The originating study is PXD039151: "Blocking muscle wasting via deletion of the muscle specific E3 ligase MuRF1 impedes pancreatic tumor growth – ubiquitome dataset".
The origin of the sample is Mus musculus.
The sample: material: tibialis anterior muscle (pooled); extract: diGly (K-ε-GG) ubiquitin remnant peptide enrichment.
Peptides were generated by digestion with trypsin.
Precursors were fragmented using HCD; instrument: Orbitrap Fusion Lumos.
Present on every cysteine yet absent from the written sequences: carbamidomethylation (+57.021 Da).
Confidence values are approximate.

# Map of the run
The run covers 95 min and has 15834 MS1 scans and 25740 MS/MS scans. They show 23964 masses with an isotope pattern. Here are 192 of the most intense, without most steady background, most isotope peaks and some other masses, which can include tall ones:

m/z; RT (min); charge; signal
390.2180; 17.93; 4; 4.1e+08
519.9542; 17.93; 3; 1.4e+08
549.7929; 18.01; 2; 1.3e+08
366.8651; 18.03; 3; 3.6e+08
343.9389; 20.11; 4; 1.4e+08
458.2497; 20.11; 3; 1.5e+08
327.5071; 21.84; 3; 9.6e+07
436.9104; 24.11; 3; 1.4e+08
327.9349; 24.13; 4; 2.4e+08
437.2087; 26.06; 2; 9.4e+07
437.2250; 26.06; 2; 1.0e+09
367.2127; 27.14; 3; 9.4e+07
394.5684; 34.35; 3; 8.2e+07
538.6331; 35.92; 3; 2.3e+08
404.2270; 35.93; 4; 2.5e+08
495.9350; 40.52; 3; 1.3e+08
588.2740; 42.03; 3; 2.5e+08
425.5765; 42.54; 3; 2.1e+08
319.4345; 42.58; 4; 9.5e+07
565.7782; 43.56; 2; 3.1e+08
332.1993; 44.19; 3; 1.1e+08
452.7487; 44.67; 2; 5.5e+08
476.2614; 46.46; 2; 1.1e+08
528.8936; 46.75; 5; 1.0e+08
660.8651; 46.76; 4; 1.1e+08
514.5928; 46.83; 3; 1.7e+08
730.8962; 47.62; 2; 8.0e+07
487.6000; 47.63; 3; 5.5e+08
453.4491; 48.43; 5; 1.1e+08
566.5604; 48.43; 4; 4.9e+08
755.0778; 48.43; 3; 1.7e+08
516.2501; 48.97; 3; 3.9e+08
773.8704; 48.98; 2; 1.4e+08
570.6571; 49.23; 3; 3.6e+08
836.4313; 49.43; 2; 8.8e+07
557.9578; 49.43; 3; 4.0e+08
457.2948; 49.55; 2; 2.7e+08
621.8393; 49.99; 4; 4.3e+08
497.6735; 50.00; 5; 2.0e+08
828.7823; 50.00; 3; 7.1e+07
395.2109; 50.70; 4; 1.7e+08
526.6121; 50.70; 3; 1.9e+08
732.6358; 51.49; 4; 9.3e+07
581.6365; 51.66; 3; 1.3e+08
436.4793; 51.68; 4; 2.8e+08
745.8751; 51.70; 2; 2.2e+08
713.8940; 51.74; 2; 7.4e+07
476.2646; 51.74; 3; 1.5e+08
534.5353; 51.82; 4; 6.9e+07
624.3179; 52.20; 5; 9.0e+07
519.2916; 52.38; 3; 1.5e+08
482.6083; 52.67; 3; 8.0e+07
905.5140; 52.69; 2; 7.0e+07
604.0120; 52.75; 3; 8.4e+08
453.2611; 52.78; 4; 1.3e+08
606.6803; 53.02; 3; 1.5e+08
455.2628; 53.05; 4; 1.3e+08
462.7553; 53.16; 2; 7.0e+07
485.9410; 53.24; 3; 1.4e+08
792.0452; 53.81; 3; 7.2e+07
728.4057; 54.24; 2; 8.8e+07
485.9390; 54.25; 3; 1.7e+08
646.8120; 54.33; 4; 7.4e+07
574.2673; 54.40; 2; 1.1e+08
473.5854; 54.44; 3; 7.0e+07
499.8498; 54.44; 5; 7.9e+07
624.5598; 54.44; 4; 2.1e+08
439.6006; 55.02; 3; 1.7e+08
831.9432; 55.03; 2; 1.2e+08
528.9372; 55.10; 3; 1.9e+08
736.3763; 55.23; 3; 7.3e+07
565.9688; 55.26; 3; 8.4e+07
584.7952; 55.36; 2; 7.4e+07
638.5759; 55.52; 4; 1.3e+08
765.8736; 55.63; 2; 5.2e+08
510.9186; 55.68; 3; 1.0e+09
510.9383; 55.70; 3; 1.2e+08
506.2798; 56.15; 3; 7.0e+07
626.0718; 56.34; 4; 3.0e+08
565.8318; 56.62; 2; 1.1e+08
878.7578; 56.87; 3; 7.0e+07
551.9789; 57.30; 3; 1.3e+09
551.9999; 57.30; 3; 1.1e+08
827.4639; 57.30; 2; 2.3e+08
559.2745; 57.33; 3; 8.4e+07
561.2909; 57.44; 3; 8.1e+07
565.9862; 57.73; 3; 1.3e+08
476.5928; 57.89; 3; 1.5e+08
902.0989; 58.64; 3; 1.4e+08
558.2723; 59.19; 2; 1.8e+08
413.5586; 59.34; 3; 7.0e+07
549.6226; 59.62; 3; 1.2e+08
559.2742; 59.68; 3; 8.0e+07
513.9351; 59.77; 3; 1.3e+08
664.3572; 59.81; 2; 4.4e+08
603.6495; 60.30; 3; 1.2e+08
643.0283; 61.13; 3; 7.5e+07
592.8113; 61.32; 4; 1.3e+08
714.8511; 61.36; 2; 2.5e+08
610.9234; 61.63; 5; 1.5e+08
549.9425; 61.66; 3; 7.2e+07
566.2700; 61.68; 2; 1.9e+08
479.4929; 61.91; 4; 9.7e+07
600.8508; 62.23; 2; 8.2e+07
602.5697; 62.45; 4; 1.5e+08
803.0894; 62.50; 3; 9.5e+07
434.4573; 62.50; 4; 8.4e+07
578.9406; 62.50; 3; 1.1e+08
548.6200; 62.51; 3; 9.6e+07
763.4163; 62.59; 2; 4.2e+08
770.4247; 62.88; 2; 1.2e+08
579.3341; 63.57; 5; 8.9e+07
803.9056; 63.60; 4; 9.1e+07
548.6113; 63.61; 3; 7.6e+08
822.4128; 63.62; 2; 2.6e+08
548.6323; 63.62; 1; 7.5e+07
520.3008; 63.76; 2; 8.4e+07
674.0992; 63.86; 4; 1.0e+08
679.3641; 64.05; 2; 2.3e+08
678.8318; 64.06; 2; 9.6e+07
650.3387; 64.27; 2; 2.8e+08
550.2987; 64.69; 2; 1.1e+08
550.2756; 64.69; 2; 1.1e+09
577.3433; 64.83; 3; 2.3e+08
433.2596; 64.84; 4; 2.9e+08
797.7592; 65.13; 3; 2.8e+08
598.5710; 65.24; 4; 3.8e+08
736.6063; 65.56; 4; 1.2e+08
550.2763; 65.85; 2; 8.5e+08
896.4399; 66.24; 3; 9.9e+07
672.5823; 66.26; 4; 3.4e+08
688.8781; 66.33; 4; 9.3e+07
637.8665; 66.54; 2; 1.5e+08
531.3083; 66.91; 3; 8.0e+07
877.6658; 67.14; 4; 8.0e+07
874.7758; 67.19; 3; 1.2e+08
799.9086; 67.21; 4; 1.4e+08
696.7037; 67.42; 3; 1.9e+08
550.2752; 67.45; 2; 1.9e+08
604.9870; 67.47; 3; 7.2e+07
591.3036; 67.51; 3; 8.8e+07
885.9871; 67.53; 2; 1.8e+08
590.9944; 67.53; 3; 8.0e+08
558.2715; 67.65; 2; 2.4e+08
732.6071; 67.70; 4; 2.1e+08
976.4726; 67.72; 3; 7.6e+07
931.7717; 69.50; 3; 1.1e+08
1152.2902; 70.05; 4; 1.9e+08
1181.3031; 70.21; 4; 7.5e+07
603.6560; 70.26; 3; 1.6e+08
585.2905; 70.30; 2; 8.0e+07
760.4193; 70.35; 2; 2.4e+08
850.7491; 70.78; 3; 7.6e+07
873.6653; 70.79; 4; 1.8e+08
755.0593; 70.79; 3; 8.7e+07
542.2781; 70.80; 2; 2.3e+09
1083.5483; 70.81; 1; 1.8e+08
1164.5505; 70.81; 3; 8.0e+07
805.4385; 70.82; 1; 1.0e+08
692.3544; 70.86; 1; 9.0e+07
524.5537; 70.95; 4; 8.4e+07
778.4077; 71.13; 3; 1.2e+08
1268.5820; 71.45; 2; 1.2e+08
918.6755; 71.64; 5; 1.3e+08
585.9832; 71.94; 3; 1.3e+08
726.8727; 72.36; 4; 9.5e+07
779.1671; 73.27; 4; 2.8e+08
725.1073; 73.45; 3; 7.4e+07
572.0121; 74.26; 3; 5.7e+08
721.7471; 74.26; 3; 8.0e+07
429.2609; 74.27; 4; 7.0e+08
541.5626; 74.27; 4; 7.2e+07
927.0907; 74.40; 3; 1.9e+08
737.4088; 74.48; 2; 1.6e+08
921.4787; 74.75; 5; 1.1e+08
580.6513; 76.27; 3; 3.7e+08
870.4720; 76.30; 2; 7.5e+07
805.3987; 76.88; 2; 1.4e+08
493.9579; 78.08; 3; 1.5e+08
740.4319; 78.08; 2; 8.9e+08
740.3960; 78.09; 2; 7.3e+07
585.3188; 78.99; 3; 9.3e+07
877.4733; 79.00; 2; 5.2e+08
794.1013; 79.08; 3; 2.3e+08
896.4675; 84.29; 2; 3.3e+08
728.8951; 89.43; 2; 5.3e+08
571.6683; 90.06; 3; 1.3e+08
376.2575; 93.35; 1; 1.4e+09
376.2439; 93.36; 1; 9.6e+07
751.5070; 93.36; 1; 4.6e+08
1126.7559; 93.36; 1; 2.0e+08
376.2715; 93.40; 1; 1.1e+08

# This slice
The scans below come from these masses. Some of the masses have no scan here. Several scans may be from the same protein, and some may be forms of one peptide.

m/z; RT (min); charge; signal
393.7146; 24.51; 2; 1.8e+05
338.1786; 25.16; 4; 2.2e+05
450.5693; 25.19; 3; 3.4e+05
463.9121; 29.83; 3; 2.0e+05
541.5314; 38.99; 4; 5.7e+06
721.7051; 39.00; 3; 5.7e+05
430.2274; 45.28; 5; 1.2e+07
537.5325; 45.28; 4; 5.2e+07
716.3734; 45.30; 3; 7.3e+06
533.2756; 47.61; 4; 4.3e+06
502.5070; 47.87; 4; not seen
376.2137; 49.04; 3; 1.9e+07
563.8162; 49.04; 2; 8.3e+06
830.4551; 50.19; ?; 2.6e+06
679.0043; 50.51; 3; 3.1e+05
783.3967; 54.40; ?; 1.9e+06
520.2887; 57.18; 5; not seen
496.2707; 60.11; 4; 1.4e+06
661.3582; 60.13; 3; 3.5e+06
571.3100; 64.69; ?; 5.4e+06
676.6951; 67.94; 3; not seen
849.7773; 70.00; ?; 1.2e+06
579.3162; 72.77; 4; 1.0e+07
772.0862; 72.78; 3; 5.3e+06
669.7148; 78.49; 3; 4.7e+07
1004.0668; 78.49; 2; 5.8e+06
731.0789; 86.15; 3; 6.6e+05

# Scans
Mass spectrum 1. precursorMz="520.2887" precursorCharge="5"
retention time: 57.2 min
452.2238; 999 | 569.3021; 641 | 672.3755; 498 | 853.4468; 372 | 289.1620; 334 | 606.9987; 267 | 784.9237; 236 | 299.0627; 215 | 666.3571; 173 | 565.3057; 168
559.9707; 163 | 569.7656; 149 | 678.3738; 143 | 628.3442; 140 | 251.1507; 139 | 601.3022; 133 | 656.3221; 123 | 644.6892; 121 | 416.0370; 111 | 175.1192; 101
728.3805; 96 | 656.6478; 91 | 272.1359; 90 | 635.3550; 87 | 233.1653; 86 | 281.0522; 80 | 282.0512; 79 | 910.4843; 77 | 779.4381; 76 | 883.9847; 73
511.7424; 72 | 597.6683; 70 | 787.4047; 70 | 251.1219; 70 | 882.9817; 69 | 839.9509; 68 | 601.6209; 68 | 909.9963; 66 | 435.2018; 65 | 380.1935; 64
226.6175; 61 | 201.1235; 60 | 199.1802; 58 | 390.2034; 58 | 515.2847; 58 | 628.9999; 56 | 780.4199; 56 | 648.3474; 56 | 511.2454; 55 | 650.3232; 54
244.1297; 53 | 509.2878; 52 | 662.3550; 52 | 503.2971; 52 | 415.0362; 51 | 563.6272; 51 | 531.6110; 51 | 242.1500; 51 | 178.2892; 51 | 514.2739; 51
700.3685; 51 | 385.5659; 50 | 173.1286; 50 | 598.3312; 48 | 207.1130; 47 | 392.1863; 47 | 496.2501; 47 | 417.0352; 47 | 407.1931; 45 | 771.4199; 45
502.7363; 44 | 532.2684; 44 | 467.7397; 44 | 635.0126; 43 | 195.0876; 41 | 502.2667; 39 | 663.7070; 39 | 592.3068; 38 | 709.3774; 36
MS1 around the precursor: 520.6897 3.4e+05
Peptide matches:
1. IHEYKRQLLNCLHIITLYNR [0.99]
Fragment matches: y1 175.12; y2 289.16; y3 452.22; y3 2+ 226.62; y4 565.31; y5 666.36; y6 779.44; b2 251.15; b3 380.19; b4 2+ 272.14; b11 2+ 728.38; b12 2+ 784.92; b13 2+ 853.45; b13 3+ 569.30; b14 2+ 910.00; b14 3+ 607.00; b15 3+ 644.69; b16 3+ 678.37; y3-NH3 435.20; y5-H2O 648.35; y11-NH3 2+ 700.37; QL internal 242.15

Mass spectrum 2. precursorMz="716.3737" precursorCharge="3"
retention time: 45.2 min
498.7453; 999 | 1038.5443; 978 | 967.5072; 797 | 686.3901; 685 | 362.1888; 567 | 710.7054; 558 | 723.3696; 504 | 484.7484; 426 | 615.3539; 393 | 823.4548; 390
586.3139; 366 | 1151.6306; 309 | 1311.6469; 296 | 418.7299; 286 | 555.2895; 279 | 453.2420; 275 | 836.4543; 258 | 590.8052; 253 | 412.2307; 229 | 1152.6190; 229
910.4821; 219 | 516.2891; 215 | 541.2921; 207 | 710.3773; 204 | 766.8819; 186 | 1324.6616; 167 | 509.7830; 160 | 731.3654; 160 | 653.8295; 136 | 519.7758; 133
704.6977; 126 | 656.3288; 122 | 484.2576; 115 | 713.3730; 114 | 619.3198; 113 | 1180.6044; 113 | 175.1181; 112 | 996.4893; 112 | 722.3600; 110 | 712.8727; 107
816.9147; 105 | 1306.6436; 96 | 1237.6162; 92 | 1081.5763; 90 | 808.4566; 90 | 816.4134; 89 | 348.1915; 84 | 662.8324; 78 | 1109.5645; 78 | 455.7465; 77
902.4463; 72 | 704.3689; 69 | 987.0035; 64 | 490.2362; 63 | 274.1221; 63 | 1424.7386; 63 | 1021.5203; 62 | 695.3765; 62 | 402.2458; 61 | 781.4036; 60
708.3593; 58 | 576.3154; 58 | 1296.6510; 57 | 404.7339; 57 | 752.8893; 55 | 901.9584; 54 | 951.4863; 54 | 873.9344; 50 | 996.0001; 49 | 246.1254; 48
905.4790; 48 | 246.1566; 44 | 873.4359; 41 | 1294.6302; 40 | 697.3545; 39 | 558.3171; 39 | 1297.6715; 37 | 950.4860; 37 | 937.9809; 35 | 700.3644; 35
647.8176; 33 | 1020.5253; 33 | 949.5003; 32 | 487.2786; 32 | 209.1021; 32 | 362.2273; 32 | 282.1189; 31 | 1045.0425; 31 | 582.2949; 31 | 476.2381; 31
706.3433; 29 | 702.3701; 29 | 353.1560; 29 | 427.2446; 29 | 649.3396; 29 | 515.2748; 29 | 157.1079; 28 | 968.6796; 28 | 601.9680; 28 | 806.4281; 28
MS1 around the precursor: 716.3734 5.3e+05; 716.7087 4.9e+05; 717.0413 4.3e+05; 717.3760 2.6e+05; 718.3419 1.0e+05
Peptide matches:
1. RINMAHLCIAGSHAVNGVAR [0.99]
Fragment matches: y1 175.12; y2 246.16; y4 402.25; y5 516.29; y6 615.35; y7 686.39; y8 823.45; y8 2+ 412.23; y9 910.48; y9 2+ 455.75; y10 967.51; y10 2+ 484.26; y11 1038.54; y11 2+ 519.78; y12 1151.63; y12 2+ 576.32; y13 1311.65; y13 2+ 656.33; y14 1424.74; y14 2+ 712.87; y15 2+ 781.40; y16 2+ 816.91; y19 2+ 996.00; b4 515.27; b5 586.31; b6 723.37; b6 2+ 362.19; b7 836.45; b7 2+ 418.73; b8 996.49; b8 2+ 498.75; b9 1109.56; b9 2+ 555.29; b10 1180.60; b10 2+ 590.81; b11 1237.62; b11 2+ 619.32; b12 1324.66; b12 2+ 662.83; b13 2+ 731.37; b14 2+ 766.88; b15 2+ 816.41; b16 2+ 873.44; b17 2+ 901.96; b18 2+ 951.49; b19 2+ 987.00; y1-H2O 157.11; y8-NH3 806.43; y10-H2O 949.50; y10-NH3 950.49; y11-H2O 1020.53; y11-NH3 1021.52; y13-NH3 1294.63; y13-NH3 2+ 647.82; y14-NH3 2+ 704.37; y17-NH3 2+ 873.93; b6-NH3 706.34; b8-NH3 2+ 490.24; b10-NH3 2+ 582.29; b12-H2O 1306.64; b12-H2O 2+ 653.83; b13-H2O 2+ 722.36; a4 487.28; a5 558.32; a6 695.38; a7 808.46; a9 1081.58; precursor-H2O 3+ 710.38; precursor-NH3 3+ 710.71; AH internal 209.10; LC-CO internal 246.13; LC internal 274.12; GSH internal 282.12; AGSH internal 353.16; y14 2+ M+1 713.37

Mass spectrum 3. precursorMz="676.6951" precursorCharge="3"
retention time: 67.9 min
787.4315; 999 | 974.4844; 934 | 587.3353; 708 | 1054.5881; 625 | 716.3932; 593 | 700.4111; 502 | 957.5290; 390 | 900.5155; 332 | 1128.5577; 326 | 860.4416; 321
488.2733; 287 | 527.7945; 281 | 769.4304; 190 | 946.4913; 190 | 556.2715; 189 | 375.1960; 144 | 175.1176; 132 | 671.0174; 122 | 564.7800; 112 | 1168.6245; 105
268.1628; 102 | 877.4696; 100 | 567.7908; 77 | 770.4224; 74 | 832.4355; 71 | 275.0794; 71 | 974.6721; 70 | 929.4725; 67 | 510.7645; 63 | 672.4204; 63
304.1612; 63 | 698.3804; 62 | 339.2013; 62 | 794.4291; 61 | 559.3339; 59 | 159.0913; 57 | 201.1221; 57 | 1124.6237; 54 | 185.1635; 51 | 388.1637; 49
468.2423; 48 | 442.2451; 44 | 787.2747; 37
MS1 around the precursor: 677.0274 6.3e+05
Peptide matches:
1. RW(+31.99)LVLCNPGLAEVIAER [0.85]
Fragment matches: y1 175.12; y2 304.16; y3 375.20; y4 488.27; y6 716.39; y7 787.43; y8 900.52; y9 957.53; y10 1054.59; y10 2+ 527.79; y11 1168.62; b4 587.34; b5 700.41; b6 860.44; b7 974.48; b9 1128.56; b9 2+ 564.78; y6-H2O 698.38; y7-H2O 769.43; y8-NH3 2+ 442.25; b9-NH3 2+ 556.27; a4 559.33; a5 672.42; a7 946.49; precursor-NH3 3+ 671.02; PGL internal 268.16; CN internal 275.08; PGLA internal 339.20; LCN internal 388.16; PGLAE internal 468.24; Imm-W 159.09

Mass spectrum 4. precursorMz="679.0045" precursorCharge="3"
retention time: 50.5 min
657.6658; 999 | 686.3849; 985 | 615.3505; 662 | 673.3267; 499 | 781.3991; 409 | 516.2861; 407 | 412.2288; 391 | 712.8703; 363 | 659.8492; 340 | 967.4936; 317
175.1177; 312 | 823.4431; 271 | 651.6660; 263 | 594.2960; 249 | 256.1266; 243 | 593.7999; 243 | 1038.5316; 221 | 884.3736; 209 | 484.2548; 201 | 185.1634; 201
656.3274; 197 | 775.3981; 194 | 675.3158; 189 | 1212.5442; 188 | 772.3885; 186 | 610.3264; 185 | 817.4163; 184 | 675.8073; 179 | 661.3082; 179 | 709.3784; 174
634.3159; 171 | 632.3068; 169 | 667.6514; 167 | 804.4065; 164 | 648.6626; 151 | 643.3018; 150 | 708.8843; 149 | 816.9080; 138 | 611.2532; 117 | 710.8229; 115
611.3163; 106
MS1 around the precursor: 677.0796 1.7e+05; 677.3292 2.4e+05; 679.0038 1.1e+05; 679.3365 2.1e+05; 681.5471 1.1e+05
Relative to scan 2, the neutral mass is about 112.11 Da lighter. The peaks in common include that scan's y8 2+, y10, y10 2+, y11, y13 2+, y14 2+, y15 2+ and y16 2+. Moved by the same mass, divided by the ion's charge: that scan's b6 to 611.25 (b5 here), b8 to 884.37 (b7 here), b12 to 1212.54 (b11 here), b13 2+ to 675.32 (b12 2+ here), b14 2+ to 710.82 (b13 2+ here).
Peptide matches:
1. (+27.99)-INM(+15.99)AHLCIAGSHAVNGVAR [0.80]
Fragment matches: y1 175.12; y5 516.29; y6 615.35; y7 686.38; y8 823.44; y8 2+ 412.23; y10 967.49; y10 2+ 484.25; y11 1038.53; y13 2+ 656.33; y14 2+ 712.87; y15 2+ 781.40; y16 2+ 816.91; b2 256.13; b5 611.25; b7 884.37; b11 1212.54; b12 2+ 675.32; b13 2+ 710.82; y15-H2O 2+ 772.39; precursor-CH4SO 3+ 657.67; precursor-NH3 3+ 673.33; y16 2+ M+1 817.42

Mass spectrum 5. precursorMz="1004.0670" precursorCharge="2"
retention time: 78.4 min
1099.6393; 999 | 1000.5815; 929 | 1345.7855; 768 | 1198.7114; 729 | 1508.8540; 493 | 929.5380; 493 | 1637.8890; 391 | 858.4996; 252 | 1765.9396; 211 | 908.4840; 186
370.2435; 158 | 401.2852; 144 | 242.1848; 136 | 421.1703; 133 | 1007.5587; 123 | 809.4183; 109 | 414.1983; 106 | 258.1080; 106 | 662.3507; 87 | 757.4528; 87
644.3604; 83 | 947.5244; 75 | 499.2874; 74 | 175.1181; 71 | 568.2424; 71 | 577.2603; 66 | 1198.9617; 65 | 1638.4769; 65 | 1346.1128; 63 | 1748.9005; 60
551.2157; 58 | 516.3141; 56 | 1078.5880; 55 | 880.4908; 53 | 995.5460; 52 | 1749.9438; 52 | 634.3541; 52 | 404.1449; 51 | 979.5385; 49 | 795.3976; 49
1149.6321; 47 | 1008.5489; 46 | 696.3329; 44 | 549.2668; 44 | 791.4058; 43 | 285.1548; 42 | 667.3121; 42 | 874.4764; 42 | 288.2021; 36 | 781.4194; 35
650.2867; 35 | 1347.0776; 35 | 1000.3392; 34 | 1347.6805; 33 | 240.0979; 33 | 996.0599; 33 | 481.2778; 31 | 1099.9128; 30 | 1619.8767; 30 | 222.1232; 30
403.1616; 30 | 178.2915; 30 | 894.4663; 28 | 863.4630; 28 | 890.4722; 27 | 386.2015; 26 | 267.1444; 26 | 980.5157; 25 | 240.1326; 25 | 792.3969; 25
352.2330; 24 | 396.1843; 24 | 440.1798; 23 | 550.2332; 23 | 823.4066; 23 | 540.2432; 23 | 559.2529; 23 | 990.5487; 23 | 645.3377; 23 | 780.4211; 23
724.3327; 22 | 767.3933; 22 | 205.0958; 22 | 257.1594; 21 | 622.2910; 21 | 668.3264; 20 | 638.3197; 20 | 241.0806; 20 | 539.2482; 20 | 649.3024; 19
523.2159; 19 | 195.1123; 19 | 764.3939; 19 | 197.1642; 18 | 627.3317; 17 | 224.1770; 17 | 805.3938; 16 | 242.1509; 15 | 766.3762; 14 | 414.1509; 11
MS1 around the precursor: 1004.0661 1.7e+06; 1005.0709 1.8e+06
Peptide matches:
1. LKQEYFVVAATLQDIIR [0.99]
Fragment matches: y1 175.12; y2 288.20; y3 401.29; y4 516.31; y5 644.36; y6 757.45; y7 858.50; y8 929.54; y9 1000.58; y10 1099.64; y11 1198.71; y12 1345.79; y13 1508.85; y14 1637.89; y15 1765.94; y16 2+ 947.52; b2 242.18; b3 370.24; b4 499.29; b5 662.35; b6 809.42; b7 908.48; b8 1007.56; b9 1078.59; b10 1149.63; y14-H2O 1619.88; y15-NH3 1748.90; y15-H2O 2+ 874.48; b2-H2O 224.18; b3-H2O 352.23; b4-H2O 481.28; b6-H2O 791.41; b6-NH3 792.40; b7-H2O 890.47; a5 634.35; a6 781.42; a7 880.49; precursor-NH3 2+ 995.55; QE-H2O internal 240.10; LQ internal 242.15; KQ internal 257.16; QE internal 258.11; KQE internal 386.20; QEY-H2O internal 403.16; QEY internal 421.17; EYF internal 440.18; EYFV internal 539.25; KQEY internal 549.27; QEYF internal 568.24

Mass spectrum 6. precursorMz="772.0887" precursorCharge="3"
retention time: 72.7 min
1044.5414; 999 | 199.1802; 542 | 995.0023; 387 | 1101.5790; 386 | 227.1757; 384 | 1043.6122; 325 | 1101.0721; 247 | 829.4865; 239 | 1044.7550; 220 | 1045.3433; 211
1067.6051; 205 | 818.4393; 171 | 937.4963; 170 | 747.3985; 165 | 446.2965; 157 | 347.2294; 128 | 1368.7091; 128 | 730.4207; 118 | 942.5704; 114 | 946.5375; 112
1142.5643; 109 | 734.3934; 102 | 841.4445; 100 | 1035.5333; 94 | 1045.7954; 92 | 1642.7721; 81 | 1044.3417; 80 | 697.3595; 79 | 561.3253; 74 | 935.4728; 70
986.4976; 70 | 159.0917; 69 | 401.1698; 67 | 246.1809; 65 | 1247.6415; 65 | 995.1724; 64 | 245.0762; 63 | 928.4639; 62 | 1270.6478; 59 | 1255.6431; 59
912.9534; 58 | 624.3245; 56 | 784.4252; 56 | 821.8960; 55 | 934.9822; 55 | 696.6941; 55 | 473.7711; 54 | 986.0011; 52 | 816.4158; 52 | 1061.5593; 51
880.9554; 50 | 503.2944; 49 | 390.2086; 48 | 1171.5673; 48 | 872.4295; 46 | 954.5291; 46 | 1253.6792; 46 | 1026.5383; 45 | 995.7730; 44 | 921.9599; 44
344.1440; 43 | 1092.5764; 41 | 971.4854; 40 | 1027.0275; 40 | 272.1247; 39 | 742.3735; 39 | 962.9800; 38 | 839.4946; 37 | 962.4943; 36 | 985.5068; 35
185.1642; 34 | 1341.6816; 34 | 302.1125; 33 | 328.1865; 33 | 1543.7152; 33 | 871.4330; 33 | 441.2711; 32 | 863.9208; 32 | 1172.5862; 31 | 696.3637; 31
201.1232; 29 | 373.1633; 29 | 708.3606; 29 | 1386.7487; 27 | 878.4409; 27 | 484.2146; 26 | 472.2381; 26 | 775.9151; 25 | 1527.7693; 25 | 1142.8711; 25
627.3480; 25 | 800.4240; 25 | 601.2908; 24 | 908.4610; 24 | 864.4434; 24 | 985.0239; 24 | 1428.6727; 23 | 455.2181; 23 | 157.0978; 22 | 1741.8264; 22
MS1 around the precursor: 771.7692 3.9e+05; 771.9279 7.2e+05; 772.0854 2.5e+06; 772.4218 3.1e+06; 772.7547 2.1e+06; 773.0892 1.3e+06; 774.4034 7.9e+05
Peptide matches:
1. ILVDLERLDWDKAWDVTVK [0.99]
Fragment matches: y2 246.18; y3 347.23; y4 446.30; y5 561.33; y6 747.40; y7 818.44; y8 946.54; y8 2+ 473.77; y9 1061.56; y10 1247.64; y10 2+ 624.32; y13 2+ 816.42; y14 2+ 880.96; y15 2+ 937.50; y16 2+ 995.00; y17 2+ 1044.54; y17 3+ 696.69; y18 2+ 1101.07; y18 3+ 734.39; b2 227.18; b4 441.27; b7 839.49; b9 1067.61; b10 1253.68; b10 2+ 627.35; b11 1368.71; b13 2+ 784.43; b15 2+ 934.98; y7-H2O 800.42; y14-NH3 2+ 872.43; y16-H2O 2+ 986.00; y16-NH3 2+ 986.50; y17-H2O 2+ 1035.53; y18-NH3 2+ 1092.58; b13-NH3 2+ 775.92; b17-NH3 2+ 1026.54; a2 199.18; VT internal 201.12; DW internal 302.11; LVD internal 328.19; Imm-W 159.09; y18 2+ M+1 1101.58

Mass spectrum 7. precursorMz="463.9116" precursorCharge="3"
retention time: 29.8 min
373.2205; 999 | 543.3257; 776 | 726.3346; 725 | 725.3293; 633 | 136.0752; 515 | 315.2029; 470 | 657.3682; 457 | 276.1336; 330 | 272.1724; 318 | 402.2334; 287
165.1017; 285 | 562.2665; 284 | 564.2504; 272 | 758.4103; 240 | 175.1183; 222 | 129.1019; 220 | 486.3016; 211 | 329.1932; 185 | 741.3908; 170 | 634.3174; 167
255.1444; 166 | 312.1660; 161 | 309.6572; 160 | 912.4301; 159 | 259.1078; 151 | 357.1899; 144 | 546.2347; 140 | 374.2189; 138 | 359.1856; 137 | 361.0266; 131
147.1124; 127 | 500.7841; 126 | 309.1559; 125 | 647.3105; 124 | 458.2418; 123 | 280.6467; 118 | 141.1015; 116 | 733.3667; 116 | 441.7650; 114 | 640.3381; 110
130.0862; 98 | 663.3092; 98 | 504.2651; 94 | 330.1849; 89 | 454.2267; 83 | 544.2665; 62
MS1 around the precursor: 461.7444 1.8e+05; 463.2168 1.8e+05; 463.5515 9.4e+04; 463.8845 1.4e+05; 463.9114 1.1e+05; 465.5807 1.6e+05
Peptide matches:
1. FQNK(+114.04)TNGITPR [0.99]
Fragment matches: y1 175.12; y2 272.17; y3 373.22; y4 486.30; y5 543.33; y6 657.37; y6 2+ 329.19; y7 758.41; y8 2+ 500.78; b2 276.13; b5 733.37; y2-NH3 255.14; y6-NH3 640.34; y7-NH3 741.39; b2-NH3 259.11; precursor-NH3 3+ 458.24; NK(+114.04) internal 357.19

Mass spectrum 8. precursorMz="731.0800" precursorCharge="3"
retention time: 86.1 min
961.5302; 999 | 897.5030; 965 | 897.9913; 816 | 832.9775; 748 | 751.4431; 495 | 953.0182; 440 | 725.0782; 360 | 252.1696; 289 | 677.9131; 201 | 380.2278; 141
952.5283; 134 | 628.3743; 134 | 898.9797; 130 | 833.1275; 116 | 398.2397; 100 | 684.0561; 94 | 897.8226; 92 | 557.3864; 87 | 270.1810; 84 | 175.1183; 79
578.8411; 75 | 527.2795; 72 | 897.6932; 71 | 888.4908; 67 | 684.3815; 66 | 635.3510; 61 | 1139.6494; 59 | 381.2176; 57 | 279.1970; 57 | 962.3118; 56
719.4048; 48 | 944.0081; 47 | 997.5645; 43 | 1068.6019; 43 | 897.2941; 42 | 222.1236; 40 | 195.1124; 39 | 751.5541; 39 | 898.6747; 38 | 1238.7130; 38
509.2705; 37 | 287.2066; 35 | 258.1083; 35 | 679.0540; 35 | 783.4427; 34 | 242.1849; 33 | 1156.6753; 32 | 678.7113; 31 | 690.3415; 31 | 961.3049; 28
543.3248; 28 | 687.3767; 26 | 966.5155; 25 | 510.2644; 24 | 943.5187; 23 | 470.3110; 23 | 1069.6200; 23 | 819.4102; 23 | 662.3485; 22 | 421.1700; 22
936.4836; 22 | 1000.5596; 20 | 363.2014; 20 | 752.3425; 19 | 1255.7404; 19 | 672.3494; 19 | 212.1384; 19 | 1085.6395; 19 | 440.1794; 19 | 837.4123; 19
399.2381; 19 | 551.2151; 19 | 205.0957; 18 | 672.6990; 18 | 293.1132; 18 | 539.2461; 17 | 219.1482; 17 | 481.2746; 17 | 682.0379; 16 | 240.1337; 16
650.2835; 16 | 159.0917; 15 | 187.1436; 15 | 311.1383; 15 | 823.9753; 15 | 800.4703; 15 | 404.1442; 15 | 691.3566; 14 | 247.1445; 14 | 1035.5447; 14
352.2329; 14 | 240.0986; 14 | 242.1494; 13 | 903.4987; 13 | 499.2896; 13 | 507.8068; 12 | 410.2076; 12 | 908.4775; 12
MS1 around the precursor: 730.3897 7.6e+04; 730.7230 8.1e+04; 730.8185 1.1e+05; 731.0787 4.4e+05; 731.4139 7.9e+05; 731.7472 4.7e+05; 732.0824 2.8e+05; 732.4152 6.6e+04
Peptide matches:
1. (+27.99)-LKQEYFVVAATLQDIIRR [0.85]
Fragment matches: y1 175.12; y4 557.39; y4 2+ 279.20; y6 800.47; y8 2+ 507.81; y9 1085.64; y9 2+ 543.32; y10 1156.68; y10 2+ 578.84; y11 1255.74; y11 2+ 628.37; y12 2+ 677.91; y13 2+ 751.44; y14 2+ 832.98; y15 2+ 897.50; y16 2+ 961.53; y17 3+ 684.06; b2 270.18; b3 398.24; b4 527.28; b5 690.34; b6 837.41; b7 936.48; b8 1035.54; y6-NH3 783.44; y8-NH3 997.56; y8-NH3 2+ 499.29; y9-NH3 1068.60; y10-NH3 1139.65; y11-NH3 1238.71; y14-H2O 2+ 823.98; y15-H2O 2+ 888.49; y16-H2O 2+ 952.53; y16-NH3 2+ 953.02; b2-H2O 252.17; b3-H2O 380.23; b3-NH3 381.22; b4-H2O 509.27; b6-H2O 819.41; b6-H2O 2+ 410.21; b12-H2O 2+ 687.38; b17-NH3 2+ 1000.56; a2 242.18; a5 662.35; precursor-H2O 3+ 725.08; FV-CO internal 219.15; QE-H2O internal 240.10; LQ internal 242.15; FV internal 247.14; QE internal 258.11; EY internal 293.11; YF internal 311.14; QEY internal 421.17; EYF internal 440.18; EYFV internal 539.25

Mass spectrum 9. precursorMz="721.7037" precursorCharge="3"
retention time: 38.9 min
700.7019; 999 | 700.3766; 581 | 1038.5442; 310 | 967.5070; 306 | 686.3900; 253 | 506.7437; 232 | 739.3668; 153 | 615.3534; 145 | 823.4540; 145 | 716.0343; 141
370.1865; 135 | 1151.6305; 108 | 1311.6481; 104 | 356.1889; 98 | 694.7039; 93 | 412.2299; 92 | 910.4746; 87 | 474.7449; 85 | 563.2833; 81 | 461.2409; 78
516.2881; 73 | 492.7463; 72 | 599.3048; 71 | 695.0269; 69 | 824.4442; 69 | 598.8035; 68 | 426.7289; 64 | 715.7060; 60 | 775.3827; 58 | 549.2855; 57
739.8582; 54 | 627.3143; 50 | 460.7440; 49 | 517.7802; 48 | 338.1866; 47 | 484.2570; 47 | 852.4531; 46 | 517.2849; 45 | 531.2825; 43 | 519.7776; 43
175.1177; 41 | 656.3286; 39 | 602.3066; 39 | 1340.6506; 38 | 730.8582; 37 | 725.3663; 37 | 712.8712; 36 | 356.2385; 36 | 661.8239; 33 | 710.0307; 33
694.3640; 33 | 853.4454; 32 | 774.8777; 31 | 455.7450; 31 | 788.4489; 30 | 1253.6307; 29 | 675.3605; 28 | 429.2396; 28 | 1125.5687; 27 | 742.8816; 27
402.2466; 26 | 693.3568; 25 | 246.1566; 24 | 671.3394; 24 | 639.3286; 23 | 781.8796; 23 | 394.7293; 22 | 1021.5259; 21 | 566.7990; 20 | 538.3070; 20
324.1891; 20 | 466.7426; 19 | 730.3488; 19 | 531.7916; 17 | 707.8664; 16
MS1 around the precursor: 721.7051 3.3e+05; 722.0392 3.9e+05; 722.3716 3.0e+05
Compared with scan 2, the neutral mass is about 15.99 Da heavier. The peaks in common include scan 2's y10, y10 2+, y11, y11 2+, y12, y13, y13 2+ and y14 2+. Shifted by that mass, divided by the ion's charge: scan 2's b5 to 602.31, b6 to 739.37, b6 2+ to 370.19, b7 to 852.45, b7 2+ to 426.73.
Peptide matches:
1. RINM(+15.99)AHLCIAGSHAVNGVAR [0.99]
Fragment matches: y1 175.12; y2 246.16; y4 402.25; y5 516.29; y6 615.35; y7 686.39; y8 823.45; y8 2+ 412.23; y9 910.47; y9 2+ 455.75; y10 967.51; y10 2+ 484.26; y11 1038.54; y11 2+ 519.78; y12 1151.63; y13 1311.65; y13 2+ 656.33; y14 2+ 712.87; b5 602.31; b6 739.37; b6 2+ 370.19; b7 852.45; b7 2+ 426.73; b8 2+ 506.74; b9 1125.57; b9 2+ 563.28; b10 2+ 598.80; b11 1253.63; b11 2+ 627.31; b12 1340.65; b14 2+ 774.88; y11-NH3 1021.53; b5-CH4SO 538.31; b7-CH4SO 788.45; b12-H2O 2+ 661.82; b13-H2O 2+ 730.35; b13-NH3 2+ 730.86; a3 356.24; precursor-CH4SO 3+ 700.38; precursor-H2O 3+ 715.71; precursor-NH3 3+ 716.03; b10 2+ M+1 599.30; b14 2+ M+1 775.38

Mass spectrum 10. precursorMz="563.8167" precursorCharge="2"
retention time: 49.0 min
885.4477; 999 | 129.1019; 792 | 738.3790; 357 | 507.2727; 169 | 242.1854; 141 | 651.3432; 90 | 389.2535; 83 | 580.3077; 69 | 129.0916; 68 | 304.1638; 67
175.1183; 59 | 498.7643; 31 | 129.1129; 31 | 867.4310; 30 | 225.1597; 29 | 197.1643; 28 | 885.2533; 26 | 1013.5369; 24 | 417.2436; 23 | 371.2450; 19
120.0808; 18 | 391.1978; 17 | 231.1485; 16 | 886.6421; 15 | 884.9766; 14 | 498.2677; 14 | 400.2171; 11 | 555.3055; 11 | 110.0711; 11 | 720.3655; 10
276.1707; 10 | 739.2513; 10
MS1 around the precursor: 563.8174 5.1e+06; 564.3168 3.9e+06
Peptide matches:
1. LKFSAYLER [0.99]
Fragment matches: y1 175.12; y2 304.16; y3 417.24; y4 580.31; y5 651.34; y6 738.38; y7 885.45; y8 1013.54; y8 2+ 507.27; b2 242.19; b3 389.25; y3-NH3 400.22; y6-H2O 720.37; y7-H2O 867.43; y8-H2O 2+ 498.27; y8-NH3 2+ 498.76; b2-NH3 225.16; b3-H2O 371.25; precursor-NH3 2+ 555.31; KF internal 276.17; Imm-F 120.08; Imm-R 129.11

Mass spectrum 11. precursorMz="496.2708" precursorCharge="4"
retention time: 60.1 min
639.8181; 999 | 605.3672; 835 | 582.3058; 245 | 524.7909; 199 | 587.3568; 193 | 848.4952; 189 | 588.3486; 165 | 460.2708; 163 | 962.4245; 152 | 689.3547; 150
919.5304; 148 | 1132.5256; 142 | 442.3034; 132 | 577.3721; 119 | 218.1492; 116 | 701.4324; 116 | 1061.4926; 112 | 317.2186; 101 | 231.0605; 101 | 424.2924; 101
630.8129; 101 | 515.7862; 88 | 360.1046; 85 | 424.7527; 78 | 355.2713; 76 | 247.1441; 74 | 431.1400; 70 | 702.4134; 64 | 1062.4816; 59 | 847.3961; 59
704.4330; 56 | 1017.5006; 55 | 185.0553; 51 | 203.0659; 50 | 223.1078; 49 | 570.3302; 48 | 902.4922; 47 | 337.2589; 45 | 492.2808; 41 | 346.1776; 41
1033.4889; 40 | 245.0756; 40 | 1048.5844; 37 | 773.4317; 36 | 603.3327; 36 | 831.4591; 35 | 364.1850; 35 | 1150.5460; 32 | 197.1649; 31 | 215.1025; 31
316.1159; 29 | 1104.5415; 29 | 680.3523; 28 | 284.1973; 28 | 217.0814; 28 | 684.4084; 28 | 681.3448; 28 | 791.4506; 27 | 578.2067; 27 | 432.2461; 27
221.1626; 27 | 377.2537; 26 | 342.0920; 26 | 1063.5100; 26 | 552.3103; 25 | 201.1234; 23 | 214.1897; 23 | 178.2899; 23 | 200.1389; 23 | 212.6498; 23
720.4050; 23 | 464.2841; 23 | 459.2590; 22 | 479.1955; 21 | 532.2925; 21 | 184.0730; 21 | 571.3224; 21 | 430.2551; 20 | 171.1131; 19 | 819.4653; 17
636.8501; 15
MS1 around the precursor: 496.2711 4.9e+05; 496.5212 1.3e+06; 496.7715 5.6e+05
Peptide matches:
1. KLLSYVDDEAFIRDVAK [0.99]
Fragment matches: y2 218.15; y3 317.22; y4 432.25; y5 588.35; y6 701.43; y7 848.50; y7 2+ 424.75; y8 919.53; y8 2+ 460.27; y9 1048.58; y9 2+ 524.79; y10 2+ 582.31; y11 2+ 639.82; y12 2+ 689.35; b3 355.27; b4 442.30; b5 605.37; b6 704.43; b7 819.47; y2-H2O 200.14; y2-NH3 201.12; y5-H2O 570.33; y5-NH3 571.32; y6-NH3 684.41; y7-NH3 831.46; y9-H2O 2+ 515.79; y11-H2O 2+ 630.81; y12-H2O 2+ 680.35; b3-H2O 337.26; b4-H2O 424.29; b4-H2O 2+ 212.65; b5-H2O 587.36; a2 214.19; a5 577.37; VA internal 171.11; DD-CO internal 203.07; VD internal 215.10; DE-CO internal 217.08; DD internal 231.06; DE internal 245.08; DEA internal 316.12; DDE-H2O internal 342.09; LSY-H2O internal 346.18; DDE internal 360.10; LSY internal 364.19; DDEA internal 431.14

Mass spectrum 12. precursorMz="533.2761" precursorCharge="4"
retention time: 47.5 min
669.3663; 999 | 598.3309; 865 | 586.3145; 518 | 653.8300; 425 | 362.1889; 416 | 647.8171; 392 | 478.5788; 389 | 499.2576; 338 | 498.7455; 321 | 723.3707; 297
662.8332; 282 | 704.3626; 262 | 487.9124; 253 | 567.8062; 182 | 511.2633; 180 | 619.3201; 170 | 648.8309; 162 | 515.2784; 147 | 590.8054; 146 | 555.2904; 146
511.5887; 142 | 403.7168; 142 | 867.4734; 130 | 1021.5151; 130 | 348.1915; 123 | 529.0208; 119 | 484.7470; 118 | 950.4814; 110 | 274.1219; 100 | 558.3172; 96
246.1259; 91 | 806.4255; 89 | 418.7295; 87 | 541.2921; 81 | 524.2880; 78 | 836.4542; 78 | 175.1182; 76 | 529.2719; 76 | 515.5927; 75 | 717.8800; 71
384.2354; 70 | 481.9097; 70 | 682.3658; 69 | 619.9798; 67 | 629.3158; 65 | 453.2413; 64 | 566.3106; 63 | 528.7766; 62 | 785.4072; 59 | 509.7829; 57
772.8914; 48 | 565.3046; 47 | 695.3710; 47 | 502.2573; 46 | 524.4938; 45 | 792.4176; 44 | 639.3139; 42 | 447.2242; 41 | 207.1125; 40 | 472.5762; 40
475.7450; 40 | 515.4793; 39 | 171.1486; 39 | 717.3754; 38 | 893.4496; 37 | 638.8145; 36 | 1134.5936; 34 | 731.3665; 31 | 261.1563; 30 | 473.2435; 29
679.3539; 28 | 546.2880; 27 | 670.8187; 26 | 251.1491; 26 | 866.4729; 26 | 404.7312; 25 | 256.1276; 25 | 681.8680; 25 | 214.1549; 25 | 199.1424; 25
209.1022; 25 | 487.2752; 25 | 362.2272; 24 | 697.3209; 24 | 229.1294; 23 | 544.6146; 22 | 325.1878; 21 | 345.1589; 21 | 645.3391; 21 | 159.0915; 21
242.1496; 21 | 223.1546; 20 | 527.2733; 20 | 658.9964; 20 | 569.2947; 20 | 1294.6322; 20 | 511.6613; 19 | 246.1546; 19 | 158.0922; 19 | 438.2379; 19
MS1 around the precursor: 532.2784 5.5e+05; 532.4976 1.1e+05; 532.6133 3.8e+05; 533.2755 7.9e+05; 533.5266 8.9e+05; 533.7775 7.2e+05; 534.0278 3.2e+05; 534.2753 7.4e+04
Compared with scan 2, this peptide measures about 17.02 Da lighter. The peaks in common include scan 2's b8 2+, b9 2+, b10 2+, b11 2+, b12 2+, b13 2+, y1 and y2. Moved by the same mass, divided by the ion's charge: scan 2's y5 to 499.26, y6 to 598.33, y7 to 669.37, y8 to 806.43, y8 2+ to 403.72.
Peptide matches:
1. RINMAHLCIAGSHAVN(-17.03)GVAR [0.70]
Fragment matches: y1 175.12; y2 246.15; y5 499.26; y6 598.33; y7 669.37; y8 806.43; y8 2+ 403.72; y9 893.45; y9 2+ 447.22; y10 950.48; y10 2+ 475.75; y11 1021.52; y11 2+ 511.26; y12 1134.59; y12 2+ 567.81; y13 1294.63; y13 2+ 647.82; y14 2+ 704.36; y15 2+ 772.89; y15 3+ 515.59; b3 384.24; b4 515.28; b5 586.31; b6 723.37; b6 2+ 362.19; b7 836.45; b7 2+ 418.73; b8 2+ 498.75; b9 2+ 555.29; b10 2+ 590.81; b11 2+ 619.32; b12 2+ 662.83; b13 2+ 731.37; b13 3+ 487.91; b14 3+ 511.59; b15 3+ 544.61; y1-NH3 158.09; y2-NH3 229.13; y11-H2O 2+ 502.26; y13-H2O 2+ 638.81; y13-NH3 2+ 639.31; b5-NH3 569.29; b9-H2O 2+ 546.29; b12-H2O 2+ 653.83; a5 558.32; a6 695.37; precursor-H2O 4+ 528.78; precursor-NH3 4+ 529.02; AH internal 209.10; HL-CO internal 223.15; IAG internal 242.15; LC-CO internal 246.13; HL internal 251.15; LC internal 274.12; CIA internal 345.16; precursor-NH3 4+ M+1 529.27

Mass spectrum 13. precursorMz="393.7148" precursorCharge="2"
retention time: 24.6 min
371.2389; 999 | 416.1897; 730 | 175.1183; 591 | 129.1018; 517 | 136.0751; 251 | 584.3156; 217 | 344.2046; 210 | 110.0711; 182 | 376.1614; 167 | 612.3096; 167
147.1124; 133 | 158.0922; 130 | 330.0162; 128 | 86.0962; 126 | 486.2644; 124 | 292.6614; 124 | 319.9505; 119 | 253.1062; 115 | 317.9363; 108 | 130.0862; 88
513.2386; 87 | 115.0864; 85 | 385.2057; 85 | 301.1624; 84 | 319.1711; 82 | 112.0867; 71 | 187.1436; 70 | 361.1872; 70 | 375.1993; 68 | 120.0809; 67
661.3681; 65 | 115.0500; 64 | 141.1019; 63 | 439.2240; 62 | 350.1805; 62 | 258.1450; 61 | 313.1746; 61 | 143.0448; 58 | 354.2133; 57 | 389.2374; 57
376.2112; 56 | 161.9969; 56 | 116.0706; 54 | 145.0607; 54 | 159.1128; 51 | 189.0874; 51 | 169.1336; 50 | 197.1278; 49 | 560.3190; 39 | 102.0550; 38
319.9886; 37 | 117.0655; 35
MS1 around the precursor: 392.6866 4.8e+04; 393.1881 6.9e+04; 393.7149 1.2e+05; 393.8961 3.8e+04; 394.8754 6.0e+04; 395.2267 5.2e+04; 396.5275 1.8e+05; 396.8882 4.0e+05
Peptide matches:
1. GSRDPVR [0.95]
Fragment matches: y1 175.12; y3 371.24; y4 486.26; b2 145.06; b3 301.16; b4 416.19; b5 513.24; b6 612.31; y1-NH3 158.09; y3-NH3 354.21; y5-NH3 2+ 313.17; a2 117.07; a6 584.32; precursor-NH3 2+ 385.21; PV-CO internal 169.13; PV internal 197.13; Imm-R-NH3 112.09

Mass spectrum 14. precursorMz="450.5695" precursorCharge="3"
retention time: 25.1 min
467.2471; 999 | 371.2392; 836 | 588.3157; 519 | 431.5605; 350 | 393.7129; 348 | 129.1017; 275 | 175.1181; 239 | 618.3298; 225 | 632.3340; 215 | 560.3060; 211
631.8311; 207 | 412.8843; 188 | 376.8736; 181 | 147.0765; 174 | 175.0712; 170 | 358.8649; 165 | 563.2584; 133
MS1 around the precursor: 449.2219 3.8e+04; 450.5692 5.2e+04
Peptide matches:
1. SSK(+114.04)FGSRDPVR [0.99]
Fragment matches: y1 175.12; y3 371.24; y7 2+ 393.71; y8 2+ 467.25; y9 2+ 588.32; y10 2+ 631.83; b2 175.07; a2 147.08; y10 2+ M+1 632.33

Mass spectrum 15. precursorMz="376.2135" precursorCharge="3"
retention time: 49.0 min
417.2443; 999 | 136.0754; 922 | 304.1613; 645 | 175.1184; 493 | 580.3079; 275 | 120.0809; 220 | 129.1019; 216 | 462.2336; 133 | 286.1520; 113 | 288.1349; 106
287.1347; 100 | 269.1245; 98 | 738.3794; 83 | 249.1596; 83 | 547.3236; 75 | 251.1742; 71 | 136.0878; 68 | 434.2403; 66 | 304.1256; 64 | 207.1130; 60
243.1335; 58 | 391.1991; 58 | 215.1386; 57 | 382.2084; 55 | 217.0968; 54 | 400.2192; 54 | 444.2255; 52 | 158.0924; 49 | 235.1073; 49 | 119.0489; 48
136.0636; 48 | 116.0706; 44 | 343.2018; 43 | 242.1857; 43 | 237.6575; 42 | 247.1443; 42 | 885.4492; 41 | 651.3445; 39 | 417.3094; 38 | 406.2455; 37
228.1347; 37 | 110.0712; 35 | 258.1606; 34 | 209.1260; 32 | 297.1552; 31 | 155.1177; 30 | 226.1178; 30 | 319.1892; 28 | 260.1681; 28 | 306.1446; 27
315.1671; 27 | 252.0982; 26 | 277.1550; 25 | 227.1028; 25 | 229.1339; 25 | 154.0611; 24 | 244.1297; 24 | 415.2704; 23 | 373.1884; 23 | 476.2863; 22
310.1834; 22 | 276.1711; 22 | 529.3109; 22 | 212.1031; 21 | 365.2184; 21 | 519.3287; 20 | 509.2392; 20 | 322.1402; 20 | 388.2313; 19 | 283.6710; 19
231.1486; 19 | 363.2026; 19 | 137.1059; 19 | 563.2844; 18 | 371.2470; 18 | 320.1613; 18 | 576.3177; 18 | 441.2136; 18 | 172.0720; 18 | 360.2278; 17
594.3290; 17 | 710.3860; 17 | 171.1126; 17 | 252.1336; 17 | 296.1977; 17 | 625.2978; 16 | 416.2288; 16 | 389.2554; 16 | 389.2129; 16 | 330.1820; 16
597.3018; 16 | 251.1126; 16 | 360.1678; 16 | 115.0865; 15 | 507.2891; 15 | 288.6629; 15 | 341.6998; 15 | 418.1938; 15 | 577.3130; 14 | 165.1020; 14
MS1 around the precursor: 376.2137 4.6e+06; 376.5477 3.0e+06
Same neutral mass as scan 10, at another charge and at about the same time. Recurring here: scan 10's b3, y1, y2, y3, y4, y5, y6 and y7.
Peptide matches:
1. LKFSAYLER [0.98]
Fragment matches: y1 175.12; y2 304.16; y3 417.24; y3 2+ 209.13; y4 580.31; y5 651.34; y6 738.38; y7 885.45; b2 242.19; b3 389.26; b4 476.29; b5 547.32; b6 710.39; y1-NH3 158.09; y2-H2O 286.15; y2-NH3 287.13; y3-NH3 400.22; y4-NH3 563.28; b3-H2O 371.25; b5-H2O 529.31; a5 519.33; FS-CO internal 207.11; LE-CO internal 215.14; FS-H2O internal 217.10; FS internal 235.11; LE internal 243.13; YL-CO internal 249.16; KF internal 276.17; YL internal 277.16; FSA-H2O internal 288.13; FSA internal 306.14; SAY internal 322.14; KFS internal 363.20; KFSA internal 434.24; Imm-F 120.08; Imm-Y 136.08

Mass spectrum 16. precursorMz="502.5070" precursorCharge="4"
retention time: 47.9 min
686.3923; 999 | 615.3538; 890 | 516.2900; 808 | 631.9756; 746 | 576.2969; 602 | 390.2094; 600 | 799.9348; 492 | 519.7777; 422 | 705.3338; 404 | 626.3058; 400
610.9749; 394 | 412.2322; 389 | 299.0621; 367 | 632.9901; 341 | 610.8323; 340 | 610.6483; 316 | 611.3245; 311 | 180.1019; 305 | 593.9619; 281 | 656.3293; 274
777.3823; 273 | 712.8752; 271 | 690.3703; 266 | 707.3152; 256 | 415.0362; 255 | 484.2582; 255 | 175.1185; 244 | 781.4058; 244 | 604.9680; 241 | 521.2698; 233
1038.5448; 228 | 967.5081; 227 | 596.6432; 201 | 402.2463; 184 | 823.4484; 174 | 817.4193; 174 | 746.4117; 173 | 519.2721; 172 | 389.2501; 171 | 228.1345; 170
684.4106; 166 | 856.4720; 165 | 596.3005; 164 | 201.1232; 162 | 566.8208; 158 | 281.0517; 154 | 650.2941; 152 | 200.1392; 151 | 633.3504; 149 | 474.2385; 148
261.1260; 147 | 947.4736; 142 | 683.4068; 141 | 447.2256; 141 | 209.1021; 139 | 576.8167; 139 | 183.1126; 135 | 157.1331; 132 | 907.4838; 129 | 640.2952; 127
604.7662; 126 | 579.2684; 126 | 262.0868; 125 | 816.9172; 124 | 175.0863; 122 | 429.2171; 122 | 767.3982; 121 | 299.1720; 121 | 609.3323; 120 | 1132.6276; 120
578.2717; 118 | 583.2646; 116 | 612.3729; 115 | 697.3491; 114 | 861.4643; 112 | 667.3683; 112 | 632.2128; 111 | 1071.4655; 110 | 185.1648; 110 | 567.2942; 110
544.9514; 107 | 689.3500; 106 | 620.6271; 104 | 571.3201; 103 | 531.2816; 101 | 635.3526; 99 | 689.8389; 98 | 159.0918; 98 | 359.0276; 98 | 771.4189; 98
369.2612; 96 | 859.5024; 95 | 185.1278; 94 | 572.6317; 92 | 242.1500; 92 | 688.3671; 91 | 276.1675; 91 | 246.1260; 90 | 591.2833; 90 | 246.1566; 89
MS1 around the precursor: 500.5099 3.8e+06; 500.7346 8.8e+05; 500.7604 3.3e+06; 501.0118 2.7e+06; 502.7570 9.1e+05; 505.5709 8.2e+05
Compared with scan 9, the neutral mass is about 156.09 Da lighter. The peaks in common include that scan's y8, y8 2+, y10, y10 2+, y11, y11 2+, y13 2+ and y14 2+. Shifted by that mass: scan 9's b6 to 583.26 (b5 here).
Peptide matches:
1. INM(+15.99)AHLCIAGSHAVNGVAR [0.99]
Fragment matches: y1 175.12; y2 246.16; y4 402.25; y5 516.29; y6 615.35; y7 686.39; y8 823.45; y8 2+ 412.23; y10 967.51; y10 2+ 484.26; y11 1038.54; y11 2+ 519.78; y13 2+ 656.33; y14 2+ 712.88; y15 2+ 781.41; y15 3+ 521.27; y16 2+ 816.92; y16 3+ 544.95; y17 3+ 593.96; y18 2+ 947.47; y18 3+ 631.98; y18 4+ 474.24; b2 228.13; b5 583.26; y9-NH3 2+ 447.23; a2 200.14; IAG internal 242.15; y16 2+ M+1 817.42

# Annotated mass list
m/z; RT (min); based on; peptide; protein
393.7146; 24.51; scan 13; GSRDPVR; Pygm
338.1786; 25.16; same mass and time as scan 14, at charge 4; SSK(+114.04)FGSRDPVR; Pygm
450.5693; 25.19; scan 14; SSK(+114.04)FGSRDPVR; Pygm
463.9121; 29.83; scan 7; FQNK(+114.04)TNGITPR; Pygm (or a close relative)
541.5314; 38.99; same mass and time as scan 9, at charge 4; RINM(+15.99)AHLCIAGSHAVNGVAR; Pygm
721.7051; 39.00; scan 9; RINM(+15.99)AHLCIAGSHAVNGVAR; Pygm
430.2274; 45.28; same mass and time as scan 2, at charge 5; RINMAHLCIAGSHAVNGVAR; Pygm
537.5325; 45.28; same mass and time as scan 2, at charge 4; RINMAHLCIAGSHAVNGVAR; Pygm
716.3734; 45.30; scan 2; RINMAHLCIAGSHAVNGVAR; Pygm
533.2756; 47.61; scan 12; RINMAHLCIAGSHAVN(-17.03)GVAR (uncertain); Pygm, if the peptide is right
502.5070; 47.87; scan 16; INM(+15.99)AHLCIAGSHAVNGVAR; Pygm
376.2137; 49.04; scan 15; LKFSAYLER; Pygm
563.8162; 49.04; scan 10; LKFSAYLER; Pygm
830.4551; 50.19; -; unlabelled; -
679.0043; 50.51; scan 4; (+27.99)-INM(+15.99)AHLCIAGSHAVNGVAR (uncertain); Pygm, if the peptide is right
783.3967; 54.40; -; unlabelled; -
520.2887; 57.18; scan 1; IHEYKRQLLNCLHIITLYNR; Pygm (or a close relative)
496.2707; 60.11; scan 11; KLLSYVDDEAFIRDVAK; Pygm
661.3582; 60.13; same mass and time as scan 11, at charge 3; KLLSYVDDEAFIRDVAK; Pygm
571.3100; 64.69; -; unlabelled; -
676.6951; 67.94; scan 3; RW(+31.99)LVLCNPGLAEVIAER; Pygm
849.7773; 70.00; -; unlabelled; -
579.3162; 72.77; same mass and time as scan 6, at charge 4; ILVDLERLDWDKAWDVTVK; Pygm
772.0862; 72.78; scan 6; ILVDLERLDWDKAWDVTVK; Pygm
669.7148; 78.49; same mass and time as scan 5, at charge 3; LKQEYFVVAATLQDIIR; Pygm (or a close relative)
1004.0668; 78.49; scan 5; LKQEYFVVAATLQDIIR; Pygm (or a close relative)
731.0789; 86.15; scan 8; (+27.99)-LKQEYFVVAATLQDIIRR; Pygm (or a close relative)

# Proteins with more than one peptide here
- Scans 1, 2, 3, 5, 6, 7, 8, 9, 10, 11, 13, 14, 15 and 16: 12 peptides of Glycogen phosphorylase, muscle form (Pygm, Q9WUB3). These scans cover residues 294-311, 314-324, 353-371, 439-458, 480-507, 521-537, 544-552 and 571-590 of its 842 residues. 4 of the peptides could also come from a close relative. Scans 4 and 12 may belong here too.